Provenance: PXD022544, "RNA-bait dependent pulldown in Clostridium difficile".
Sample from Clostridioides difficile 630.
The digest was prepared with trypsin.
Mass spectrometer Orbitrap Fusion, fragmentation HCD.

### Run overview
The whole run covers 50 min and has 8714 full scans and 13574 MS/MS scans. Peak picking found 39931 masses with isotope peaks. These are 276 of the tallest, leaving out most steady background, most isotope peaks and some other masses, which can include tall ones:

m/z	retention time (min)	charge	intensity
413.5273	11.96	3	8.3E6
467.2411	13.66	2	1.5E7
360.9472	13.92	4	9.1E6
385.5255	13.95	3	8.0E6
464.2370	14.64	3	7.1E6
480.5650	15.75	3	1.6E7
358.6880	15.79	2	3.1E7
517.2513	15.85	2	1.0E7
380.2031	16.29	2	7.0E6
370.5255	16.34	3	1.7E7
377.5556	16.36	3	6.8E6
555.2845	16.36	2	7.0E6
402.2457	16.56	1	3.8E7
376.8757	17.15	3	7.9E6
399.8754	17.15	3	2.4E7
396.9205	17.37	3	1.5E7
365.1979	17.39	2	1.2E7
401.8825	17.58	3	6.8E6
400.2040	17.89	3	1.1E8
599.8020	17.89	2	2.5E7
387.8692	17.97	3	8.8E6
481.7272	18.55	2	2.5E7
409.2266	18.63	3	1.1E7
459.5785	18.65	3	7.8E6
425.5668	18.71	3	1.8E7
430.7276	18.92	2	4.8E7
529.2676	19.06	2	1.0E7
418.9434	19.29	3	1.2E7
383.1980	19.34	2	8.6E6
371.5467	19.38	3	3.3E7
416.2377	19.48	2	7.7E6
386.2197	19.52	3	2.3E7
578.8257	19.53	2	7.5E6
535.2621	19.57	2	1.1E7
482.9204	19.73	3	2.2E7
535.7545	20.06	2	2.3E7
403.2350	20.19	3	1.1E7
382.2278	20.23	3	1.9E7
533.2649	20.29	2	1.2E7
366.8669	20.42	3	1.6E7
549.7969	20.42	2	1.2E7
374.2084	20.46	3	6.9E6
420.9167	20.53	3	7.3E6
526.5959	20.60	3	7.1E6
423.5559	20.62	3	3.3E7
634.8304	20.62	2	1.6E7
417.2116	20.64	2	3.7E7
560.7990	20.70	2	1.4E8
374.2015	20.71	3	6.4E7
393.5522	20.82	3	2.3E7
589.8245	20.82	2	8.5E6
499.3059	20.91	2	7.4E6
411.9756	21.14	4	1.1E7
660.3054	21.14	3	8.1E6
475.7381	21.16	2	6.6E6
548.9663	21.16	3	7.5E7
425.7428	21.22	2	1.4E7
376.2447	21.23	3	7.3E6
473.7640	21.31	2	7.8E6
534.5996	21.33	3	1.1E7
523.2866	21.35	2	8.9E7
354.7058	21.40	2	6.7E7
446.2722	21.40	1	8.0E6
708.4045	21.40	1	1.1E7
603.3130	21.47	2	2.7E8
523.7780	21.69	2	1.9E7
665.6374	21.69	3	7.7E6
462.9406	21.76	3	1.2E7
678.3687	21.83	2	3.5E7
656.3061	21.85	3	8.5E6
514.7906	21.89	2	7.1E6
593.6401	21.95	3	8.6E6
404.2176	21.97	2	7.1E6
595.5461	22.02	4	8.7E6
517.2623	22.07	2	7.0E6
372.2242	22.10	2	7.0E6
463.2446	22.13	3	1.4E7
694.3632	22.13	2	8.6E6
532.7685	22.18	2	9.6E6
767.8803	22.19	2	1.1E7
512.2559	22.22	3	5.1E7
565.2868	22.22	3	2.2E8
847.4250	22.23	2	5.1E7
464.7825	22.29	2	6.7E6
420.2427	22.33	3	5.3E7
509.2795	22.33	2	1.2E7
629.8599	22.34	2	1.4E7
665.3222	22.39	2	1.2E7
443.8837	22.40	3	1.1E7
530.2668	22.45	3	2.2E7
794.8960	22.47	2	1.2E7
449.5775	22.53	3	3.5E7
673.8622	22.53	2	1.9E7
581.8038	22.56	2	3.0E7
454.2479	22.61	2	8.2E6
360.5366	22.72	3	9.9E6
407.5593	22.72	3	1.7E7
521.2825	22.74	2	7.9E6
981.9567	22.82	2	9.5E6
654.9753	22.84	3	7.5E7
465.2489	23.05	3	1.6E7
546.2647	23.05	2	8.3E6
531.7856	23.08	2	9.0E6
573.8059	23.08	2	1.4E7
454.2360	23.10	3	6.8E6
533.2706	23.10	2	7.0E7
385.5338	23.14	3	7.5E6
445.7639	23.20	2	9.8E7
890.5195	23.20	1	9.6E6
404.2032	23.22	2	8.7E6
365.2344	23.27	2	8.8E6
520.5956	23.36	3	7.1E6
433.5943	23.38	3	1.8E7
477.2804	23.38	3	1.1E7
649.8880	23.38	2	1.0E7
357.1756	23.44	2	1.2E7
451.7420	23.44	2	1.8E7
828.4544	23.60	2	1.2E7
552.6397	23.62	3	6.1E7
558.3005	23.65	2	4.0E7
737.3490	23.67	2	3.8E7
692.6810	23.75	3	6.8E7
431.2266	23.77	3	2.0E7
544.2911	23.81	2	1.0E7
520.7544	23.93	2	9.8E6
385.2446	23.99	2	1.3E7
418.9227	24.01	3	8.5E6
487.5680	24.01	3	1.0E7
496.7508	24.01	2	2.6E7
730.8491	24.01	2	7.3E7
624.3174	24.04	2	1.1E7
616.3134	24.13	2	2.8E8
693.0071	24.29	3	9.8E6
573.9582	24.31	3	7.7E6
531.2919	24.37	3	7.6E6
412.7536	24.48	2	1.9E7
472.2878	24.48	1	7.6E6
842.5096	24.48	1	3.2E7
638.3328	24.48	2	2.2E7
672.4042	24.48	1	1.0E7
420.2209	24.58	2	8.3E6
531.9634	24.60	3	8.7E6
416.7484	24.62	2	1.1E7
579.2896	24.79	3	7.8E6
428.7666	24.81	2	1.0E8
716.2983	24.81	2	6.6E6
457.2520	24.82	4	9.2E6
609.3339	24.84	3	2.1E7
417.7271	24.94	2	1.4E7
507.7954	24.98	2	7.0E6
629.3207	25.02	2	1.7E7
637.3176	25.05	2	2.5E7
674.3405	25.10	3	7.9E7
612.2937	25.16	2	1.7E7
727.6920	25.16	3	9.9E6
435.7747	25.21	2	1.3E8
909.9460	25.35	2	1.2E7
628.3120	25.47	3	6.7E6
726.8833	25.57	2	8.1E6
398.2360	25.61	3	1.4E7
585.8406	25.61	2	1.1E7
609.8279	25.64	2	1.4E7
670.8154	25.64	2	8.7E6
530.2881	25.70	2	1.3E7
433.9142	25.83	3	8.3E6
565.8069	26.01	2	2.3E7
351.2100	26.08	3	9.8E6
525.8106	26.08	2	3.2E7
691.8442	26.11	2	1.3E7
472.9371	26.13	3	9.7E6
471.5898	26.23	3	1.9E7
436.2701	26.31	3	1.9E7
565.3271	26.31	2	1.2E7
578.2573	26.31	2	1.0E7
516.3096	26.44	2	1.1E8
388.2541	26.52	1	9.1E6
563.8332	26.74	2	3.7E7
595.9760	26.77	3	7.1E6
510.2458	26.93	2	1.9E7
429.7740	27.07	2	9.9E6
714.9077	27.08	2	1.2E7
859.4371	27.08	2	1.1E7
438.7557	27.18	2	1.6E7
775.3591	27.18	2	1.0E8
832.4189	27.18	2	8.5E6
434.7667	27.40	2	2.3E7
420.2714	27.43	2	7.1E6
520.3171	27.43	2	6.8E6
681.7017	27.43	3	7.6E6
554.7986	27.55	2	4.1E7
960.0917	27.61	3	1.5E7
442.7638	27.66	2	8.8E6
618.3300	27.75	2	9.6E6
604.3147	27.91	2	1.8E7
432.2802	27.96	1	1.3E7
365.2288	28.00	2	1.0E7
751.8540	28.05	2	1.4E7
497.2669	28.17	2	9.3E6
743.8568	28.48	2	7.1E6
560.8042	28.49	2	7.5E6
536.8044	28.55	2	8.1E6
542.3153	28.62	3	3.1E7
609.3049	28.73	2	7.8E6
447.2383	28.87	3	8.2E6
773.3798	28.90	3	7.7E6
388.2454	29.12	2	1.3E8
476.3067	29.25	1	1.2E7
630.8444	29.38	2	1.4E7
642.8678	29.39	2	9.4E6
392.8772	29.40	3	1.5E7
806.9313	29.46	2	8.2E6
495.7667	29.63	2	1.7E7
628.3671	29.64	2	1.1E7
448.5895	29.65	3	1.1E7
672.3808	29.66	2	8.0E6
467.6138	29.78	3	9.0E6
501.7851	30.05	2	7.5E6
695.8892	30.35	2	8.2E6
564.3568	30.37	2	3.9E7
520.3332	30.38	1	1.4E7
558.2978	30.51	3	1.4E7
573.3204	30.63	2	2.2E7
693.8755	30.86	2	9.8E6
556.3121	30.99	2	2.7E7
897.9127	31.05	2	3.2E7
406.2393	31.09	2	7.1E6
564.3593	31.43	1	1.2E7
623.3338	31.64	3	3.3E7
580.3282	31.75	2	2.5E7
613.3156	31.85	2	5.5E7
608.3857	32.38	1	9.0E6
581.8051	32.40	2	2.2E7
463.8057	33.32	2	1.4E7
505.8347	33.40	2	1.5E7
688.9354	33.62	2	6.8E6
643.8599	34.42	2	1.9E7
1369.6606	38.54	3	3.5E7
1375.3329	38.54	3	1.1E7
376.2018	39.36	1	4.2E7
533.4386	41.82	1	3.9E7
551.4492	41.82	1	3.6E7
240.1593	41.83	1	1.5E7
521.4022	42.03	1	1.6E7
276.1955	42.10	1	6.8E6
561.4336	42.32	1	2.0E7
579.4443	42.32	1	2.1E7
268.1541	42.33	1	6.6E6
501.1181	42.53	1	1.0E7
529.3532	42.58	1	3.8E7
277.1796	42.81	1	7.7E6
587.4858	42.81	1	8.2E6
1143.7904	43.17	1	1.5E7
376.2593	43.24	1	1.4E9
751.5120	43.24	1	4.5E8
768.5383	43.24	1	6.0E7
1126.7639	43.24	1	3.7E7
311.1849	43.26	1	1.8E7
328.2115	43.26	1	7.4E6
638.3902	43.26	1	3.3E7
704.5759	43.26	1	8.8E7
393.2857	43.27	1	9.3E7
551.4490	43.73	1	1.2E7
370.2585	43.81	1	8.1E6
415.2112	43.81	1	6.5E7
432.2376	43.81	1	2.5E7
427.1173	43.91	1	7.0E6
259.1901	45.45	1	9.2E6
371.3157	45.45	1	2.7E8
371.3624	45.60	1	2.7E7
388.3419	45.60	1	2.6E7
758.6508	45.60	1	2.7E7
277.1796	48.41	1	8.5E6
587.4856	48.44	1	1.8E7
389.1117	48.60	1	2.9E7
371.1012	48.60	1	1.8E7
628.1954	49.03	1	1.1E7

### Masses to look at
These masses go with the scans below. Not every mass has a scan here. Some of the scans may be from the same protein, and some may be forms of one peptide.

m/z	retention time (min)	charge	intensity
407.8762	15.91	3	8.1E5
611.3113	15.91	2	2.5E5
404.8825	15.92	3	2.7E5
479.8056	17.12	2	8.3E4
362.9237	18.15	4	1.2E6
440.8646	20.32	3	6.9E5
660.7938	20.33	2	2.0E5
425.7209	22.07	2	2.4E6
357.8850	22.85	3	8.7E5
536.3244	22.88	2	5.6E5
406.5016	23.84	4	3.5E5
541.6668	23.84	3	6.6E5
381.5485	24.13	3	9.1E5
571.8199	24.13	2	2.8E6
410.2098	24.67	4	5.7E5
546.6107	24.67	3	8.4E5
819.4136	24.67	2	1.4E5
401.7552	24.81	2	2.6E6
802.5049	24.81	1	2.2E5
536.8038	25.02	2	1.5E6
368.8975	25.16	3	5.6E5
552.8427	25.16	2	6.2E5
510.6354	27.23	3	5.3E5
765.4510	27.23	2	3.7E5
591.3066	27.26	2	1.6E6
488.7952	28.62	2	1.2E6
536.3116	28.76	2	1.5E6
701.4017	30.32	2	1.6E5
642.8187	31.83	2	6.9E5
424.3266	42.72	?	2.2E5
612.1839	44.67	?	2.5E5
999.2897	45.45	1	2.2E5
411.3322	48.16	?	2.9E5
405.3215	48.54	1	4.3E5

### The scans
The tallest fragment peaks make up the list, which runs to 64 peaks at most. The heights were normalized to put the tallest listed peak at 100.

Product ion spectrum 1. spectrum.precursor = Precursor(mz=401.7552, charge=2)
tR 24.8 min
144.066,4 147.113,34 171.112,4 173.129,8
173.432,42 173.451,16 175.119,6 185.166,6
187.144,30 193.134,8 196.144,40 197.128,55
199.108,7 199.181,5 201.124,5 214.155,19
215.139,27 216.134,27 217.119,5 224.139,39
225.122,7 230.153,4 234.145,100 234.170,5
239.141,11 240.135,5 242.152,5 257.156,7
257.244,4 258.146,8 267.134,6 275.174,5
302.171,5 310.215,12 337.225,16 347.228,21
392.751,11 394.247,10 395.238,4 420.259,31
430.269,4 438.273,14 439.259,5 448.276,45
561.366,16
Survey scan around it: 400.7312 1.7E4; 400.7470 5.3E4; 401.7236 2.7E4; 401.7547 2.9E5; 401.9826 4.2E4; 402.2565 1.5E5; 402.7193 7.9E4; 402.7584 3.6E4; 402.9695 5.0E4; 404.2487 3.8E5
Leading candidate: QLITISK
ID confidence: 98%
Lower-ranked matches: none close
Protein: Acetyl-coenzyme A carboxylase carboxyl transferase subunit alpha (accA, Q187P7)
Fragment ions: 147.11 (y1), 234.15 (y2), 347.23 (y3), 448.28 (y4), 561.37 (y5), 242.15 (b2), 216.13 (y2-H2O), 217.12 (y2-NH3), 430.27 (y4-H2O), 224.14 (b2-H2O), 225.12 (b2-NH3), 337.23 (b3-H2O), 438.27 (b4-H2O), 439.26 (b4-NH3), 214.16 (a2), 392.75 (parent-H2O++), 173.13 (IS-CO internal), 187.14 (IT-CO internal), 197.13 (IT-H2O internal), 201.12 (IS internal), 215.14 (IT internal), 302.17 (TIS internal)

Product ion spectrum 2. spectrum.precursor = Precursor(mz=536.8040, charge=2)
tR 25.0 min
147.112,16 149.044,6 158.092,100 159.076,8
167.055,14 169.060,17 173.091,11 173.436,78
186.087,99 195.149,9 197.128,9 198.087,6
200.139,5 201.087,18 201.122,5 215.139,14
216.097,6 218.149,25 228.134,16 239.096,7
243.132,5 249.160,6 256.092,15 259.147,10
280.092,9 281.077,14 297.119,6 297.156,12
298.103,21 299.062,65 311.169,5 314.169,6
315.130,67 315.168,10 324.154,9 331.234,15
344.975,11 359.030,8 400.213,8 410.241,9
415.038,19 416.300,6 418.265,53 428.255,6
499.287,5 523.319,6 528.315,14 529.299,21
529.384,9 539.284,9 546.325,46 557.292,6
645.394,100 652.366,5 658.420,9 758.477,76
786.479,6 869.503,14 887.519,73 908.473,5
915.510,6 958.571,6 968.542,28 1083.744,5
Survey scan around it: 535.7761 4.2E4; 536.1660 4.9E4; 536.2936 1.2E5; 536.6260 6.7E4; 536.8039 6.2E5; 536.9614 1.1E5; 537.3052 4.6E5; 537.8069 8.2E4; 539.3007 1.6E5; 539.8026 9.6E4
Leading candidate: NAEIVQSLAK
ID confidence: 99%
Lower-ranked matches: none close
Protein: Aspartate--ammonia ligase (asnA, Q183C9)
Fragment ions: 147.11 (y1), 218.15 (y2), 331.23 (y3), 418.27 (y4), 546.33 (y5), 645.39 (y6), 758.48 (y7), 887.52 (y8), 186.09 (b2), 315.13 (b3), 200.14 (y2-H2O), 201.12 (y2-NH3), 528.32 (y5-H2O), 529.30 (y5-NH3), 869.50 (y8-H2O), 169.06 (b2-NH3), 297.12 (b3-H2O), 298.10 (b3-NH3), 158.09 (a2), 173.09 (AE-CO internal), 198.09 (QS-H2O internal), 201.09 (AE internal), 215.14 (EI-CO internal), 216.10 (QS internal), 228.13 (VQ internal), 243.13 (EI internal), 297.16 (VQS-H2O internal), 314.17 (AEI internal), 315.17 (VQS internal)

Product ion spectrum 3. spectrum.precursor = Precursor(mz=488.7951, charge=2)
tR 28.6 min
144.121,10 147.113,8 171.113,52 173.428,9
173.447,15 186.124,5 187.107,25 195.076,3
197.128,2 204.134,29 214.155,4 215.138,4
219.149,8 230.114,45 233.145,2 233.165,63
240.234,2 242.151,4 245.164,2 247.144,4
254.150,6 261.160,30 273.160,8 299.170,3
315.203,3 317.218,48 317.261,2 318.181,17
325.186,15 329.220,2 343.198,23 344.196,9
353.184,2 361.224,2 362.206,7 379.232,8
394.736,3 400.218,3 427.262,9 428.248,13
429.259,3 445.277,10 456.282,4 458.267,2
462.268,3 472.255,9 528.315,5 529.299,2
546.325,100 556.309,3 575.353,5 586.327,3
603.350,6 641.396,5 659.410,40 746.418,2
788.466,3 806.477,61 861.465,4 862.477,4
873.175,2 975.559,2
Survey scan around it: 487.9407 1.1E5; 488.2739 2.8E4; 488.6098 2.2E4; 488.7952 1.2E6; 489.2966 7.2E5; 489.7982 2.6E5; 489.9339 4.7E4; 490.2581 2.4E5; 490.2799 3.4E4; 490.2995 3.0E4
Leading candidate: AVFITQIGK
ID confidence: 99%
Lower-ranked matches: none close
Protein: Aspartate--ammonia ligase (asnA, Q183C9)
Fragment ions: 147.11 (y1), 204.13 (y2), 317.22 (y3), 445.28 (y4), 546.33 (y5), 659.41 (y6), 806.48 (y7), 171.11 (b2), 318.18 (b3), 186.12 (y2-H2O), 187.11 (y2-NH3), 428.25 (y4-NH3), 528.32 (y5-H2O), 529.30 (y5-NH3), 641.40 (y6-H2O), 788.47 (y7-H2O), 394.74 (y7-H2O++), 197.13 (IT-H2O internal), 214.16 (QI-CO internal), 215.14 (IT internal), 219.15 (VF-CO internal), 230.11 (TQ internal), 233.17 (FI-CO internal), 242.15 (QI internal), 247.14 (VF internal), 261.16 (FI internal), 299.17 (QIG internal), 325.19 (ITQ-H2O internal), 343.20 (ITQ internal), 344.20 (FIT-H2O internal), 362.21 (FIT internal), 400.22 (TQIG internal), 456.28 (ITQI internal)

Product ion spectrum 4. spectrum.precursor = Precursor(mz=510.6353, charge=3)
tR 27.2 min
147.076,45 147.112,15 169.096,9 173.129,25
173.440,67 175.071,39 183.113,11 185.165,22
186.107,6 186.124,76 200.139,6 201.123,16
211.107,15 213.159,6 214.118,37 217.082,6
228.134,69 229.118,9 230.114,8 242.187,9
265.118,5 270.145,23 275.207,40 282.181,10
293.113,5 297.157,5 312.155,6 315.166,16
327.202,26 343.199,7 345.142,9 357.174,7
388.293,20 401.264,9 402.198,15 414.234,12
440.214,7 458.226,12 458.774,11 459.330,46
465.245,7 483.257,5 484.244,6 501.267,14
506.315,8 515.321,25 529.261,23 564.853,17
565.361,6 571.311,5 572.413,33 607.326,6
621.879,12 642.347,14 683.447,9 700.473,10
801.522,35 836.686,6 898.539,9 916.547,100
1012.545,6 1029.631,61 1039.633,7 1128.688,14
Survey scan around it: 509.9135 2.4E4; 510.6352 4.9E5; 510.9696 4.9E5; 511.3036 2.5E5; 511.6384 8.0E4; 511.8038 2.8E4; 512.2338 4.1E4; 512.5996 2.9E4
Leading candidate: SSLNVIDTQIAIKK
ID confidence: 99%
Lower-ranked matches: none close
Protein: Aspartate--ammonia ligase (asnA, Q183C9)
Fragment ions: 147.11 (y1), 275.21 (y2), 388.29 (y3), 459.33 (y4), 572.41 (y5), 700.47 (y6), 801.52 (y7), 401.26 (y7++), 916.55 (y8), 458.77 (y8++), 1029.63 (y9), 515.32 (y9++), 1128.69 (y10), 564.85 (y10++), 621.88 (y11++), 175.07 (b2), 402.20 (b4), 501.27 (b5), 683.45 (y6-NH3), 898.54 (y8-H2O), 506.32 (y9-H2O++), 270.15 (b3-H2O), 483.26 (b5-H2O), 484.24 (b5-NH3), 147.08 (a2), 173.13 (SL-CO internal), 183.11 (SL-H2O internal), 185.17 (VI-CO internal), 186.12 (NV-CO internal), 200.14 (LN-CO internal), 201.12 (SL internal), 213.16 (VI internal), 214.12 (NV internal), 217.08 (DT internal), 228.13 (LN internal), 229.12 (ID internal), 230.11 (TQ internal), 242.19 (IK internal), 297.16 (SLN-H2O internal), 315.17 (SLN internal), 327.20 (LNV internal), 343.20 (TQI internal), 345.14 (DTQ internal), 414.23 (SLNV internal), 458.23 (IDTQ internal)

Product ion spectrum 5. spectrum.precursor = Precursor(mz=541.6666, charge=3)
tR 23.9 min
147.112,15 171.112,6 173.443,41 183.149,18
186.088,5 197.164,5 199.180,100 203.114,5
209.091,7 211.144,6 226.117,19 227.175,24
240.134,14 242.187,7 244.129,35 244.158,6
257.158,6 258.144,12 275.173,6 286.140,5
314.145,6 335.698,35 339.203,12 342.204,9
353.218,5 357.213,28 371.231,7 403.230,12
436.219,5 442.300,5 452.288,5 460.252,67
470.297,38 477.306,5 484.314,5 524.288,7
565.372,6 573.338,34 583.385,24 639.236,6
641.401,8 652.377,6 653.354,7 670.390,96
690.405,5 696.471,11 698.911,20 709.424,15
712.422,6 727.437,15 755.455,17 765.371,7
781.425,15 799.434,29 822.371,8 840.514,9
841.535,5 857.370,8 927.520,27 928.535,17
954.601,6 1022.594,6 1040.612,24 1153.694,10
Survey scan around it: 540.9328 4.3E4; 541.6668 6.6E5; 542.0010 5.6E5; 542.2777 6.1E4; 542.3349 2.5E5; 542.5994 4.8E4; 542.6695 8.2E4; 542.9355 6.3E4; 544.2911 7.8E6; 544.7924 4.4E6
Leading candidate: IIDKIIKEPLGGAQK
ID confidence: 99%
Lower-ranked matches: none close
Protein: Acetyl-coenzyme A carboxylase carboxyl transferase subunit alpha (accA, Q187P7)
Fragment ions: 147.11 (y1), 275.17 (y2), 403.23 (y4), 460.25 (y5), 573.34 (y6), 670.39 (y7), 335.70 (y7++), 799.43 (y8), 927.52 (y9), 1040.61 (y10), 1153.69 (y11), 641.40 (y12++), 698.91 (y13++), 755.46 (y14++), 227.18 (b2), 342.20 (b3), 470.30 (b4), 583.39 (b5), 696.47 (b6), 477.31 (b8++), 258.14 (y2-NH3), 653.35 (y7-NH3), 781.43 (y8-H2O), 1022.59 (y10-H2O), 690.41 (y13-NH3++), 452.29 (b4-H2O), 565.37 (b5-H2O), 199.18 (a2), 442.30 (a4), 171.11 (LG internal), 183.15 (PL-CO internal), 186.09 (GGA internal), 211.14 (PL internal), 242.19 (KI internal), 244.13 (DK internal), 314.15 (GGAQ internal), 353.22 (IKE-H2O internal), 357.21 (IDK internal), 371.23 (IKE internal), 484.31 (IIKE internal)

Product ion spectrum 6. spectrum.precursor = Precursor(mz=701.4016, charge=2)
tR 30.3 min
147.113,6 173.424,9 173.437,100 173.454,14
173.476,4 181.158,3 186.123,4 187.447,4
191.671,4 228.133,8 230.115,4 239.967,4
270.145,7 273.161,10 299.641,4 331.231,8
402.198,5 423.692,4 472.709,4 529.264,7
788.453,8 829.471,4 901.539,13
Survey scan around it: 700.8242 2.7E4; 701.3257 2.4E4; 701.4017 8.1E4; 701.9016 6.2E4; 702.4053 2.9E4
Against scan 4, this peptide measures about 128.10 Da lighter. Shared peaks include that scan's b4 and y1. Moved by the same mass: scan 4's y4 to 331.23 (y3 here), y8 to 788.45 (y7 here), y9 to 901.54 (y8 here).
Leading candidate: SSLNVIDTQIAIK
ID confidence: 90%
Lower-ranked matches: none close
Protein: Aspartate--ammonia ligase (asnA, Q183C9)
Fragment ions: 147.11 (y1), 331.23 (y3), 788.45 (y7), 901.54 (y8), 402.20 (b4), 270.15 (b3-H2O)

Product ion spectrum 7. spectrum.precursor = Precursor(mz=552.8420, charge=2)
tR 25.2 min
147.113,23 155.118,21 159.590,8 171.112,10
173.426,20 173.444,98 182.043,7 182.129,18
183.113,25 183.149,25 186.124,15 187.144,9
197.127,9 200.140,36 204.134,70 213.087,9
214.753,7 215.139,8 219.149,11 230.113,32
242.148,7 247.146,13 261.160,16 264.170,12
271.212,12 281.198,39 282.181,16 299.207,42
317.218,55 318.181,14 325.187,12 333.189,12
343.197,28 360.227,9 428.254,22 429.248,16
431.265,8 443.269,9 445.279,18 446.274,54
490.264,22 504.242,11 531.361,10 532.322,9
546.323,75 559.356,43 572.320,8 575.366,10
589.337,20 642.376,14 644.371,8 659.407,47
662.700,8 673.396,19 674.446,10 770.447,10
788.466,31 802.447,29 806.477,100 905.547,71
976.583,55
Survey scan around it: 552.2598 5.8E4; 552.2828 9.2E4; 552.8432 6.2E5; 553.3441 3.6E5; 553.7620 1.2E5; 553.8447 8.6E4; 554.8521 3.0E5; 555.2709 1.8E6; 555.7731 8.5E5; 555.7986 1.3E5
Compared with scan 3, this peptide measures about 128.09 Da heavier. The peaks in common include scan 3's y1, y2, y3, y4, y5, y6 and y7. Moved by the same mass: scan 3's b2 to 299.21 (b3 here), b3 to 446.27 (b4 here).
Leading candidate: KAVFITQIGK
ID confidence: 99%
Lower-ranked matches: none close
Protein: Aspartate--ammonia ligase (asnA, Q183C9)
Fragment ions: 147.11 (y1), 204.13 (y2), 317.22 (y3), 445.28 (y4), 546.32 (y5), 659.41 (y6), 806.48 (y7), 905.55 (y8), 976.58 (y9), 200.14 (b2), 299.21 (b3), 446.27 (b4), 559.36 (b5), 788.47 (b7), 186.12 (y2-H2O), 428.25 (y4-NH3), 642.38 (y6-NH3), 182.13 (b2-H2O), 183.11 (b2-NH3), 281.20 (b3-H2O), 282.18 (b3-NH3), 429.25 (b4-NH3), 770.45 (b7-H2O), 271.21 (a3), 171.11 (AV internal), 187.14 (IT-CO internal), 197.13 (IT-H2O internal), 215.14 (IT internal), 219.15 (VF-CO internal), 230.11 (TQ internal), 242.15 (QI internal), 247.15 (VF internal), 261.16 (FI internal), 318.18 (AVF internal), 325.19 (ITQ-H2O internal), 343.20 (ITQ internal), 360.23 (VFI internal), 431.27 (AVFI internal), 490.26 (FITQ internal)

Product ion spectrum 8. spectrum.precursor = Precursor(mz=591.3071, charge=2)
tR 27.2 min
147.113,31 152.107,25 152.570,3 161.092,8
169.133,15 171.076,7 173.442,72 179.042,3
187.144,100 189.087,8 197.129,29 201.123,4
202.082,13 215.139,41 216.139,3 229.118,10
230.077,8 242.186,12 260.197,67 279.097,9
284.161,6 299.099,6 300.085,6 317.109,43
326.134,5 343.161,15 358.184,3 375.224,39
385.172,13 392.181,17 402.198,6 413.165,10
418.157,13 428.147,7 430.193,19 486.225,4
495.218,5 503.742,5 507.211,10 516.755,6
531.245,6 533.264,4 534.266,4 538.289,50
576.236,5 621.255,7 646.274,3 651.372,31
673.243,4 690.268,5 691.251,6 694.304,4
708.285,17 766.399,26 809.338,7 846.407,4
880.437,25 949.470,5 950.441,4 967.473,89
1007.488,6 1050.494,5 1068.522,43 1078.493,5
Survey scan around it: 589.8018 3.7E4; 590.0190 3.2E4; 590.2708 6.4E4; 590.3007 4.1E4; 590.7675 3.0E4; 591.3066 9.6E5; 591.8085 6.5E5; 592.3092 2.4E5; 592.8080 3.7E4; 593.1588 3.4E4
Leading candidate: LTSNDLYDLK
ID confidence: 99%
Lower-ranked matches: none close
Protein: Acetyl-coenzyme A carboxylase carboxyl transferase subunit alpha (accA, Q187P7)
Fragment ions: 147.11 (y1), 260.20 (y2), 375.22 (y3), 538.29 (y4), 651.37 (y5), 766.40 (y6), 880.44 (y7), 967.47 (y8), 1068.52 (y9), 215.14 (b2), 531.25 (b5), 242.19 (y2-H2O), 949.47 (y8-H2O), 950.44 (y8-NH3), 197.13 (b2-H2O), 284.16 (b3-H2O), 187.14 (a2), 161.09 (TS-CO internal), 171.08 (TS-H2O internal), 189.09 (TS internal), 201.12 (DL-CO internal), 202.08 (SN internal), 229.12 (DL internal), 230.08 (ND internal), 279.10 (YD internal), 299.10 (SND-H2O internal), 317.11 (SND internal), 343.16 (NDL internal), 392.18 (DLY internal), 418.16 (TSND internal), 430.19 (SNDL internal), 507.21 (DLYD internal)

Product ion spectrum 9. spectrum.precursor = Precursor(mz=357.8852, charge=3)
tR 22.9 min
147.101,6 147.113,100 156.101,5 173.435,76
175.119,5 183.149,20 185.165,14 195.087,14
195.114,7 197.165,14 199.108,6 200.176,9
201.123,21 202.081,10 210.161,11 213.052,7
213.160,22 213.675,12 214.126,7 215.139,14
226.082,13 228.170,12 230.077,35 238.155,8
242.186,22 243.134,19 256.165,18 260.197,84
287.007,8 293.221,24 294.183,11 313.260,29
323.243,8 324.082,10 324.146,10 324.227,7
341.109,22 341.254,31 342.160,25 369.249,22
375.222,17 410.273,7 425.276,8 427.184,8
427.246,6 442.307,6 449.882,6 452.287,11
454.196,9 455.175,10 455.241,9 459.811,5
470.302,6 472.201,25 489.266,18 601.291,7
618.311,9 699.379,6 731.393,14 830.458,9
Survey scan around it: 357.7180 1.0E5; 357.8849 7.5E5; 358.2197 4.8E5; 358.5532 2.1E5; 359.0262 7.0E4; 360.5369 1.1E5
Leading candidate: IKVLENDIK
ID confidence: 98%
Lower-ranked matches: none close
Protein: Acetyl-coenzyme A carboxylase carboxyl transferase subunit alpha (accA, Q187P7)
Fragment ions: 147.11 (y1), 260.20 (y2), 375.22 (y3), 489.27 (y4), 618.31 (y5), 731.39 (y6), 830.46 (y7), 242.19 (b2), 341.25 (b3), 323.24 (b3-H2O), 324.23 (b3-NH3), 313.26 (a3), 472.20 (LEND internal)

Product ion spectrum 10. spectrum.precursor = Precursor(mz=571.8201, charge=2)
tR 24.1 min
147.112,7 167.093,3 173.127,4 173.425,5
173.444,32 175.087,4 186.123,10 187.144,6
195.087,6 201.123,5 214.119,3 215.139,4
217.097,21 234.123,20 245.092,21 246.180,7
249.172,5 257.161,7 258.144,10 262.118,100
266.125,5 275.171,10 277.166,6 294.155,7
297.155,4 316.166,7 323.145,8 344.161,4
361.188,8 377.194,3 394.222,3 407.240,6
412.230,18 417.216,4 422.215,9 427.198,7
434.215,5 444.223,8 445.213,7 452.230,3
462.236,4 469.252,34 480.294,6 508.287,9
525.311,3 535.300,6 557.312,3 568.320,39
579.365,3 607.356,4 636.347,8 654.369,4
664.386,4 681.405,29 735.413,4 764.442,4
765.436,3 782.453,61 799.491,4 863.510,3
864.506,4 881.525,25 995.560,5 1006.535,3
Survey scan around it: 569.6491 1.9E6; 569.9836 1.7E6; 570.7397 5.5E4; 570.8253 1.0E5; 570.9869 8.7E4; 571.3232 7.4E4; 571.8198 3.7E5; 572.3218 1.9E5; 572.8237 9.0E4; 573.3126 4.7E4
Leading candidate: FNVTIVGHQK
ID confidence: 99%
Lower-ranked matches: none close
Protein: Acetyl-coenzyme A carboxylase carboxyl transferase subunit alpha (accA, Q187P7)
Fragment ions: 147.11 (y1), 275.17 (y2), 412.23 (y3), 469.25 (y4), 568.32 (y5), 681.41 (y6), 782.45 (y7), 881.53 (y8), 995.56 (y9), 262.12 (b2), 361.19 (b3), 462.24 (b4), 257.16 (y2-H2O), 258.14 (y2-NH3), 394.22 (y3-H2O), 452.23 (y4-NH3), 764.44 (y7-H2O), 863.51 (y8-H2O), 245.09 (b2-NH3), 344.16 (b3-NH3), 444.22 (b4-H2O), 445.21 (b4-NH3), 557.31 (b5-H2O), 234.12 (a2), 167.09 (GH-CO internal), 173.13 (VT-CO internal), 186.12 (NV-CO internal), 187.14 (TI-CO internal), 195.09 (GH internal), 201.12 (VT internal), 214.12 (NV internal), 215.14 (TI internal), 266.13 (HQ internal), 294.16 (VGH internal), 323.15 (GHQ internal), 407.24 (IVGH internal), 422.22 (VGHQ internal)

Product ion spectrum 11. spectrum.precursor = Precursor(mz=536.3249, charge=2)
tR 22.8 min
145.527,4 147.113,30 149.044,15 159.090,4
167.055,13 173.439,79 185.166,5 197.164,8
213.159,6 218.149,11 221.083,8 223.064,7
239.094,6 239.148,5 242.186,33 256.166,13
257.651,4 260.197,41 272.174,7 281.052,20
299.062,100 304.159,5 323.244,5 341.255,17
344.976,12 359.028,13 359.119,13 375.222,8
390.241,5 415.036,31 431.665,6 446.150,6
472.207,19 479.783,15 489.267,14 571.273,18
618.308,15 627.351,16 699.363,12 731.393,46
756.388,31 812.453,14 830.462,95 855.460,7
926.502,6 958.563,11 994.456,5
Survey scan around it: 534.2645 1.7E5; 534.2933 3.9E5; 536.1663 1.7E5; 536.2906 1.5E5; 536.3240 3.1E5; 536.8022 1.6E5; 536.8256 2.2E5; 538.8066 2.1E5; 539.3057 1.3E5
The same neutral mass as scan 9, in a different charge state and at about the same time. Shared peaks include that scan's b3, y1, y2, y3, y4, y5, y6 and y7.
Leading candidate: IKVLENDIK
ID confidence: 99%
Lower-ranked matches: none close
Protein: Acetyl-coenzyme A carboxylase carboxyl transferase subunit alpha (accA, Q187P7)
Fragment ions: 147.11 (y1), 260.20 (y2), 375.22 (y3), 489.27 (y4), 618.31 (y5), 731.39 (y6), 830.46 (y7), 958.56 (y8), 479.78 (y8++), 242.19 (b2), 341.26 (b3), 812.45 (b7), 323.24 (b3-H2O), 359.12 (END internal), 472.21 (LEND internal)

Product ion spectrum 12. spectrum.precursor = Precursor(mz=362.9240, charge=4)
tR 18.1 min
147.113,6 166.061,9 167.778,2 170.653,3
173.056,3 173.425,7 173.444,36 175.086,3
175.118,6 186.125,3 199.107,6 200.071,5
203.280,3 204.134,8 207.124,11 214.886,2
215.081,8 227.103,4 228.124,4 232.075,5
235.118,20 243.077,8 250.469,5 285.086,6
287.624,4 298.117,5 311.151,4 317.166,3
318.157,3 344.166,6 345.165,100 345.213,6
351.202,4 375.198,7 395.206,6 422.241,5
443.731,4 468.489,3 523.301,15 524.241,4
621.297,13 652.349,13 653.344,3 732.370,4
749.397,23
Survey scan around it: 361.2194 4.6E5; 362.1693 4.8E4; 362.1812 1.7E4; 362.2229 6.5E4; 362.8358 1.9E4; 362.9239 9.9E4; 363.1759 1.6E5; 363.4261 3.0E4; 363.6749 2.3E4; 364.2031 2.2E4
Leading candidate: NFGM(ox)PHPEGYRK
ID confidence: 90%
Lower-ranked matches: none close
Protein: Acetyl-coenzyme A carboxylase carboxyl transferase subunit alpha (accA, Q187P7)
Fragment ions: 147.11 (y1), 523.30 (y4), 652.35 (y5), 749.40 (y6), 375.20 (y6++), 250.47 (y6+++), 443.73 (y7++), 318.16 (y5-NH3++), 732.37 (y6-NH3)

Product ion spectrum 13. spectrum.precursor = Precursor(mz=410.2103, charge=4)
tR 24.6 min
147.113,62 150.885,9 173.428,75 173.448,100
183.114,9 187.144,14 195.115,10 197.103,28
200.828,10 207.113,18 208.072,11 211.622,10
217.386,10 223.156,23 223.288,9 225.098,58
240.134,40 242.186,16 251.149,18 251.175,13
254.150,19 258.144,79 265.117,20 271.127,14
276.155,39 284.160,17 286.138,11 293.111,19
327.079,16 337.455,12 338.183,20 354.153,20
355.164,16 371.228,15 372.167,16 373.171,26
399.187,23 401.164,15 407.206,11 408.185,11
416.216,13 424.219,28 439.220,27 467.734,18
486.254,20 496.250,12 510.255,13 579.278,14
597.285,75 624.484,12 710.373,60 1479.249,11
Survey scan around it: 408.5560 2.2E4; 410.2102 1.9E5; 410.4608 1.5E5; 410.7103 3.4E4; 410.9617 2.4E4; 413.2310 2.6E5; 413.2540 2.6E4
Leading candidate: LKEDAFSHLSAYEK
ID confidence: 99%
Lower-ranked matches: none close
Protein: Acetyl-coenzyme A carboxylase carboxyl transferase subunit alpha (accA, Q187P7)
Fragment ions: 147.11 (y1), 276.16 (y2), 439.22 (y3), 510.26 (y4), 597.29 (y5), 710.37 (y6), 424.22 (y7++), 467.73 (y8++), 242.19 (b2), 371.23 (b3), 486.25 (b4), 258.14 (y2-H2O), 579.28 (y5-H2O), 338.18 (SHL internal), 354.15 (FSH-H2O internal), 372.17 (FSH internal), 373.17 (KED internal)

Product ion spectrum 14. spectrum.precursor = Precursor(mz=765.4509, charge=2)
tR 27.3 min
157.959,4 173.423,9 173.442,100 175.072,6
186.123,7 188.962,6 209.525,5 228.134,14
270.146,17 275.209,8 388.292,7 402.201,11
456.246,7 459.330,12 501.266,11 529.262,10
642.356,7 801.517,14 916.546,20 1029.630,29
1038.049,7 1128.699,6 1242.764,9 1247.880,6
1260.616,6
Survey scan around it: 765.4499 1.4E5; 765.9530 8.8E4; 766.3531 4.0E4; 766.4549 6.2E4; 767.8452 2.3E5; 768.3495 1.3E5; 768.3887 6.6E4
The same neutral mass as scan 4, at another charge and at about the same time. The peaks in common include that scan's b5, y2, y3, y4, y7, y8, y9 and y10.
Leading candidate: SSLNVIDTQIAIKK
ID confidence: 99%
Lower-ranked matches: none close
Protein: Aspartate--ammonia ligase (asnA, Q183C9)
Fragment ions: 275.21 (y2), 388.29 (y3), 459.33 (y4), 801.52 (y7), 916.55 (y8), 1029.63 (y9), 1128.70 (y10), 175.07 (b2), 402.20 (b4), 501.27 (b5), 270.15 (b3-H2O), 228.13 (LN internal)

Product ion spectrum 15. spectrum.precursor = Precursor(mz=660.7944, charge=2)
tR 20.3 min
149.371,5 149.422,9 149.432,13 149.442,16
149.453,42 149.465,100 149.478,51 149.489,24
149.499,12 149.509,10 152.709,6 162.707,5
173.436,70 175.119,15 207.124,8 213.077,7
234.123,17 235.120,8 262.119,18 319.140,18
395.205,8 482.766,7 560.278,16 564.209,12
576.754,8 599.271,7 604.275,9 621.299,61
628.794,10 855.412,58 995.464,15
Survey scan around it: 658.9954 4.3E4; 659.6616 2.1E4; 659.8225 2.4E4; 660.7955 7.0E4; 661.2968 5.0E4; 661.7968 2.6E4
Leading candidate: NFGM(ox)PHPEGYR
ID confidence: 99%
Lower-ranked matches: none close
Protein: Acetyl-coenzyme A carboxylase carboxyl transferase subunit alpha (accA, Q187P7)
Fragment ions: 175.12 (y1), 395.21 (y3), 621.30 (y5), 855.41 (y7), 262.12 (b2), 319.14 (b3), 604.28 (y5-NH3), 995.46 (y9-CH4SO), 234.12 (a2), 628.79 (parent-CH4SO++)

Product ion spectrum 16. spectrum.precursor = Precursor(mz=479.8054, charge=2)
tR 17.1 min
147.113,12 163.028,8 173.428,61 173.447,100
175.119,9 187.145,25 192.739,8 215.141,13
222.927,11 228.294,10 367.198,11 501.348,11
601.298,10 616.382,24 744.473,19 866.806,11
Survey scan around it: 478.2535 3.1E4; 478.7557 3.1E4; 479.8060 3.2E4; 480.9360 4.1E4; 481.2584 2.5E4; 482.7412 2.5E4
Leading candidate: TLKDVVKR
ID confidence: 99%
Lower-ranked matches: none close
Protein: Aspartate--ammonia ligase (asnA, Q183C9)
Fragment ions: 175.12 (y1), 501.35 (y4), 616.38 (y5), 744.47 (y6), 215.14 (b2), 187.15 (a2)

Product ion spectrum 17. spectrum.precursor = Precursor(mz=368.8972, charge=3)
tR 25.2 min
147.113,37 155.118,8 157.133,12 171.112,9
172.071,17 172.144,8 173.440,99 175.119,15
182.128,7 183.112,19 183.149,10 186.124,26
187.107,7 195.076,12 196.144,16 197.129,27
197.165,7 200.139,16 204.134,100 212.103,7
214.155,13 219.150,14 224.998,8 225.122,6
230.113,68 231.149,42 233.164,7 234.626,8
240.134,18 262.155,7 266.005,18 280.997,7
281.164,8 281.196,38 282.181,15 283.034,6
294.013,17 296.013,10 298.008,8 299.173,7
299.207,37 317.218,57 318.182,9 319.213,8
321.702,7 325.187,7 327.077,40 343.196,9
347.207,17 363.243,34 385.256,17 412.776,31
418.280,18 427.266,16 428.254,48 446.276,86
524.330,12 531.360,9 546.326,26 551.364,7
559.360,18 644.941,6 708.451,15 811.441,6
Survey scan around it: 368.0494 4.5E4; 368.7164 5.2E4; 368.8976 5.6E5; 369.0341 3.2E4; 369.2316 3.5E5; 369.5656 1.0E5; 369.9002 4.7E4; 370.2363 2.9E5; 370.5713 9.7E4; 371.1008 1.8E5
The same neutral mass as scan 7, in a different charge state and at about the same time. Shared peaks include that scan's b2, b3, b4, b5, y1, y2, y3 and y5.
Leading candidate: KAVFITQIGK
ID confidence: 99%
Lower-ranked matches: none close
Protein: Aspartate--ammonia ligase (asnA, Q183C9)
Fragment ions: 147.11 (y1), 204.13 (y2), 317.22 (y3), 546.33 (y5), 200.14 (b2), 299.21 (b3), 446.28 (b4), 559.36 (b5), 186.12 (y2-H2O), 187.11 (y2-NH3), 427.27 (y4-H2O), 428.25 (y4-NH3), 182.13 (b2-H2O), 183.11 (b2-NH3), 281.20 (b3-H2O), 282.18 (b3-NH3), 321.70 (b6-H2O++), 172.14 (a2), 418.28 (a4), 299.17 (QIG internal), 318.18 (AVF internal), 325.19 (ITQ-H2O internal), 343.20 (ITQ internal)

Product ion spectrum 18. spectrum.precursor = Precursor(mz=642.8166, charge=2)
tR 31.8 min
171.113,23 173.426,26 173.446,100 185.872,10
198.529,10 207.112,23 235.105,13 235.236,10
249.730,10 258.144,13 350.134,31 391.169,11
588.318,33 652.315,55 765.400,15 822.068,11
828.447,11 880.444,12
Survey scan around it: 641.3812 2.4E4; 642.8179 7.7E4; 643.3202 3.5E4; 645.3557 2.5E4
Leading candidate: AVSFDIPFM(ox)NK
ID confidence: 90%
Lower-ranked matches: none close
Protein: Aspartate--ammonia ligase (asnA, Q183C9)
Fragment ions: 652.32 (y5), 765.40 (y6), 171.11 (b2), 258.14 (b3), 391.17 (y3-NH3), 588.32 (y5-CH4SO), 350.13 (SFD internal)

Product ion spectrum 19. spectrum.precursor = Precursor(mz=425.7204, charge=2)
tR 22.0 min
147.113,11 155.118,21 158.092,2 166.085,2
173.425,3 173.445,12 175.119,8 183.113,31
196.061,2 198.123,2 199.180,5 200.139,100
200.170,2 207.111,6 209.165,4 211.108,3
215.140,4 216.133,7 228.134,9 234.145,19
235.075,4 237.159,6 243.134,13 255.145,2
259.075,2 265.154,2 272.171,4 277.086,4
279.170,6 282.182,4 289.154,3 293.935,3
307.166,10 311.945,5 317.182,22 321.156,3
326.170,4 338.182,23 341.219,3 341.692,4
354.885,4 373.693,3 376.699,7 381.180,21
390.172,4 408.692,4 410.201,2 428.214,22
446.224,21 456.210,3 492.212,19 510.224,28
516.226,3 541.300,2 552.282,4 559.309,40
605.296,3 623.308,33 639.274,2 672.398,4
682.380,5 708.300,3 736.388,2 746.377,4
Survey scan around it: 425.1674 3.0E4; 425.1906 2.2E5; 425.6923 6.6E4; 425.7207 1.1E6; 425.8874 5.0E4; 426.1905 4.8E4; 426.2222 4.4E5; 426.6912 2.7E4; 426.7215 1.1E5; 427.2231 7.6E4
Leading candidate: NLLEM(ox)SK
ID confidence: 99%
Lower-ranked matches: none close
Protein: Acetyl-coenzyme A carboxylase carboxyl transferase subunit alpha (accA, Q187P7)
Fragment ions: 147.11 (y1), 234.15 (y2), 381.18 (y3), 510.22 (y4), 623.31 (y5), 736.39 (y6), 228.13 (b2), 341.22 (b3), 216.13 (y2-H2O), 317.18 (y3-CH4SO), 446.22 (y4-CH4SO), 492.21 (y4-H2O), 559.31 (y5-CH4SO), 605.30 (y5-H2O), 211.11 (b2-NH3), 200.14 (a2), 215.14 (LE-CO internal), 235.08 (M(ox)S internal), 243.13 (LE internal), 259.08 (EM(ox)-H2O internal), 277.09 (EM(ox) internal), 390.17 (LEM(ox) internal)

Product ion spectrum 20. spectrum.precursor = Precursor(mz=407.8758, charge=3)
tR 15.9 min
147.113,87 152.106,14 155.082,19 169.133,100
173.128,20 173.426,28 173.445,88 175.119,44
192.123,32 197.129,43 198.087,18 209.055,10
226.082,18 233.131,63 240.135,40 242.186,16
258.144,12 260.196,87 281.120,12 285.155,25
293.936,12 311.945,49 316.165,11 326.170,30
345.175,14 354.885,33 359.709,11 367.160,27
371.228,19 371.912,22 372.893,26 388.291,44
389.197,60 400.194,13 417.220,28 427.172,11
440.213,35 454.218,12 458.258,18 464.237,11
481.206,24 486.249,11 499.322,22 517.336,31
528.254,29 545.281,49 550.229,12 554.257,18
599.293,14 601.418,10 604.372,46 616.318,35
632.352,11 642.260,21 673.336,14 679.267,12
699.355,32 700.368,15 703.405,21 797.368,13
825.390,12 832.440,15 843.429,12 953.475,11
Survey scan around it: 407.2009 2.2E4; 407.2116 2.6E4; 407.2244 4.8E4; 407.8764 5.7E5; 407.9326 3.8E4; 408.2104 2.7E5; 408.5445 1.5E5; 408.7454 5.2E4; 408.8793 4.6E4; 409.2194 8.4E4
Leading candidate: M(ox)IENNSEKIK
ID confidence: 95%
Lower-ranked matches: none close
Protein: Acetyl-coenzyme A carboxylase carboxyl transferase subunit alpha (accA, Q187P7)
Fragment ions: 147.11 (y1), 260.20 (y2), 388.29 (y3), 517.34 (y4), 604.37 (y5), 359.71 (y6++), 832.44 (y7), 242.19 (y2-H2O), 499.32 (y4-H2O), 197.13 (b2-CH4SO), 326.17 (b3-CH4SO), 440.21 (b4-CH4SO), 554.26 (b5-CH4SO), 233.13 (a2), 345.18 (SEK internal), 371.23 (EKI internal), 458.26 (SEKI internal)

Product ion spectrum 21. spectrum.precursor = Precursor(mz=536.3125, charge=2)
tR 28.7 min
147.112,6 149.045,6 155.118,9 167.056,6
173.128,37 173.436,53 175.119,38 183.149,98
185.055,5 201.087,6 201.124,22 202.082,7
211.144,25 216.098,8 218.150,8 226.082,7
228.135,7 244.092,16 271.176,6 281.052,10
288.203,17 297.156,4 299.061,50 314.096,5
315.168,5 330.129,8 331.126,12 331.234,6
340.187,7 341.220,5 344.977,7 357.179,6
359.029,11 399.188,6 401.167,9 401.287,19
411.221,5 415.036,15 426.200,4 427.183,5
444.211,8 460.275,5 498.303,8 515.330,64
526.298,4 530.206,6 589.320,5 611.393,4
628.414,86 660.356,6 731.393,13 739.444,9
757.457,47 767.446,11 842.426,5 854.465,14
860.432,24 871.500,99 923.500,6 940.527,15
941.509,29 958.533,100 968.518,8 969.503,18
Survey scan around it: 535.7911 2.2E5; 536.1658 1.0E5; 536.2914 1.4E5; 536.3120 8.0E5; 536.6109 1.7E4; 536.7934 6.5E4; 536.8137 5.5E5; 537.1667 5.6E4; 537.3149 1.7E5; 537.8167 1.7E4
Leading candidate: LSNELNLIR
ID confidence: 99%
Lower-ranked matches: none close
Protein: Aspartate--ammonia ligase (asnA, Q183C9)
Fragment ions: 175.12 (y1), 288.20 (y2), 401.29 (y3), 515.33 (y4), 628.41 (y5), 757.46 (y6), 871.50 (y7), 958.53 (y8), 201.12 (b2), 315.17 (b3), 444.21 (b4), 271.18 (y2-NH3), 498.30 (y4-NH3), 611.39 (y5-NH3), 739.44 (y6-H2O), 854.47 (y7-NH3), 940.53 (y8-H2O), 941.51 (y8-NH3), 297.16 (b3-H2O), 426.20 (b4-H2O), 427.18 (b4-NH3), 173.13 (a2), 202.08 (SN internal), 216.10 (NE-CO internal), 226.08 (NE-H2O internal), 228.14 (LN internal), 244.09 (NE internal), 331.13 (SNE internal), 341.22 (LNL internal), 357.18 (NEL internal)

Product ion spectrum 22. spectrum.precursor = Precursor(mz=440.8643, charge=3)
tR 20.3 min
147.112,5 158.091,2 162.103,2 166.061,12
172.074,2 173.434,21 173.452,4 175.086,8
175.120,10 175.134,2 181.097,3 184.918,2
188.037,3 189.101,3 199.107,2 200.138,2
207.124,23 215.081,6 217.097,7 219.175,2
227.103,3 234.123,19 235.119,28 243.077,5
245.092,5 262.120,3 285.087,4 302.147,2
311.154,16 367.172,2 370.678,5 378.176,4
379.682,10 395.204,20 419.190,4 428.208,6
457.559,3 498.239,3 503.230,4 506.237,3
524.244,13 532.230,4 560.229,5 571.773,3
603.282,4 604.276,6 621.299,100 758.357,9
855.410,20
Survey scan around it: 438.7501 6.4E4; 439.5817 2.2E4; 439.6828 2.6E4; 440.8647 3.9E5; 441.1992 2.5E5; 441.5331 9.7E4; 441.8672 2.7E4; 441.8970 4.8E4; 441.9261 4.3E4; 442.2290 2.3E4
Same neutral mass as scan 15, at another charge and at about the same time. Recurring here: that scan's b2, y1, y3, y5 and y7.
Leading candidate: NFGM(ox)PHPEGYR
ID confidence: 99%
Lower-ranked matches: none close
Protein: Acetyl-coenzyme A carboxylase carboxyl transferase subunit alpha (accA, Q187P7)
Fragment ions: 175.12 (y1), 395.20 (y3), 524.24 (y4), 621.30 (y5), 311.15 (y5++), 758.36 (y6), 379.68 (y6++), 855.41 (y7), 428.21 (y7++), 262.12 (b2), 158.09 (y1-NH3), 378.18 (y3-NH3), 506.24 (y4-H2O), 603.28 (y5-H2O), 604.28 (y5-NH3), 302.15 (y5-H2O++), 370.68 (y6-H2O++), 245.09 (b2-NH3), 234.12 (a2), 199.11 (PE-CO internal), 207.12 (PH-CO internal), 227.10 (PE internal), 235.12 (PH internal)

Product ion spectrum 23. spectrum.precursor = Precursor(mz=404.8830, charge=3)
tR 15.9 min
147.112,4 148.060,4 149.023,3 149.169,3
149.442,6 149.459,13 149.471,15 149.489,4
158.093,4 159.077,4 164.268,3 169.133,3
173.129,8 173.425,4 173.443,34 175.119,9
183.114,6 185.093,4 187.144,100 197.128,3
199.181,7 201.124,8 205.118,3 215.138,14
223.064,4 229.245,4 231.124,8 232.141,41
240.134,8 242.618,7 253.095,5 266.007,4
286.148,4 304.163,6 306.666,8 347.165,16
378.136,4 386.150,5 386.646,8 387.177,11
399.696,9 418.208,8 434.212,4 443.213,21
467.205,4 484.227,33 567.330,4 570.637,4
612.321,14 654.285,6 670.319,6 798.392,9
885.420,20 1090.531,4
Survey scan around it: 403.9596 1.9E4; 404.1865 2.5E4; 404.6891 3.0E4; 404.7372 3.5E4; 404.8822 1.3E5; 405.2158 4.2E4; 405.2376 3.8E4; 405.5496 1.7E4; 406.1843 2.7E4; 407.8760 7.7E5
Leading candidate: TLISGEKHDGR
ID confidence: 99%
Lower-ranked matches: none close
Protein: Aspartate--ammonia ligase (asnA, Q183C9)
Fragment ions: 175.12 (y1), 232.14 (y2), 347.17 (y3), 484.23 (y4), 242.62 (y4++), 612.32 (y5), 306.67 (y5++), 798.39 (y7), 399.70 (y7++), 885.42 (y8), 443.21 (y8++), 215.14 (b2), 158.09 (y1-NH3), 467.21 (y4-NH3), 434.21 (y8-H2O++), 197.13 (b2-H2O), 187.14 (a2), 173.13 (IS-CO internal), 183.11 (IS-H2O internal), 201.12 (IS internal), 253.10 (HD internal)

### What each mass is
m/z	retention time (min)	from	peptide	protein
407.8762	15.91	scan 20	M(ox)IENNSEKIK	accA
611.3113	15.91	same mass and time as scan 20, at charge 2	M(ox)IENNSEKIK	accA
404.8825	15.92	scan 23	TLISGEKHDGR	asnA
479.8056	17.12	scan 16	TLKDVVKR	asnA
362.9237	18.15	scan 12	NFGM(ox)PHPEGYRK	accA
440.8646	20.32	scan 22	NFGM(ox)PHPEGYR	accA
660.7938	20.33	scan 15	NFGM(ox)PHPEGYR	accA
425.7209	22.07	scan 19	NLLEM(ox)SK	accA
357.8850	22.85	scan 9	IKVLENDIK	accA
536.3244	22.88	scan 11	IKVLENDIK	accA
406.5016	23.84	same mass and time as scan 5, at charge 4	IIDKIIKEPLGGAQK	accA
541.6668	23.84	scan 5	IIDKIIKEPLGGAQK	accA
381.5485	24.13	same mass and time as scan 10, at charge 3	FNVTIVGHQK	accA
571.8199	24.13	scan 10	FNVTIVGHQK	accA
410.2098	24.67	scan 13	LKEDAFSHLSAYEK	accA
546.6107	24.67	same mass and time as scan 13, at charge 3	LKEDAFSHLSAYEK	accA
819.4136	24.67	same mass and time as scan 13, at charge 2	LKEDAFSHLSAYEK	accA
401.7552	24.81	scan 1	QLITISK	accA
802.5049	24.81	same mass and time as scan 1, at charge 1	QLITISK	accA
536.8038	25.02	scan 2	NAEIVQSLAK	asnA
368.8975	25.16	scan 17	KAVFITQIGK	asnA
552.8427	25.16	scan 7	KAVFITQIGK	asnA
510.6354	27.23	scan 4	SSLNVIDTQIAIKK	asnA
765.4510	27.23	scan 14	SSLNVIDTQIAIKK	asnA
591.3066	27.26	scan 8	LTSNDLYDLK	accA
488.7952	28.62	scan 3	AVFITQIGK	asnA
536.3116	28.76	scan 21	LSNELNLIR	asnA
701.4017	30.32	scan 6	SSLNVIDTQIAIK	asnA
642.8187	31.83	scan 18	AVSFDIPFM(ox)NK	asnA
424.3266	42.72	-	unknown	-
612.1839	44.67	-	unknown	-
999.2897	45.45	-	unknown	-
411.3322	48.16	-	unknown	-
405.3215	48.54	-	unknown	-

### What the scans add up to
- Scans 1, 5, 8, 9, 10, 11, 12, 13, 15, 19, 20 and 22: 10 peptides of Acetyl-coenzyme A carboxylase carboxyl transferase subunit alpha (accA, Q187P7). These scans cover residues 1-24, 44-57, 105-114, 125-136, 178-184 and 247-271 of its 314 residues.
- Scans 2, 3, 4, 6, 7, 14, 16, 17, 18, 21 and 23: 9 peptides of Aspartate--ammonia ligase (asnA, Q183C9). These scans cover residues 11-24, 33-41, 63-83, 139-146 and 202-222 of its 333 residues.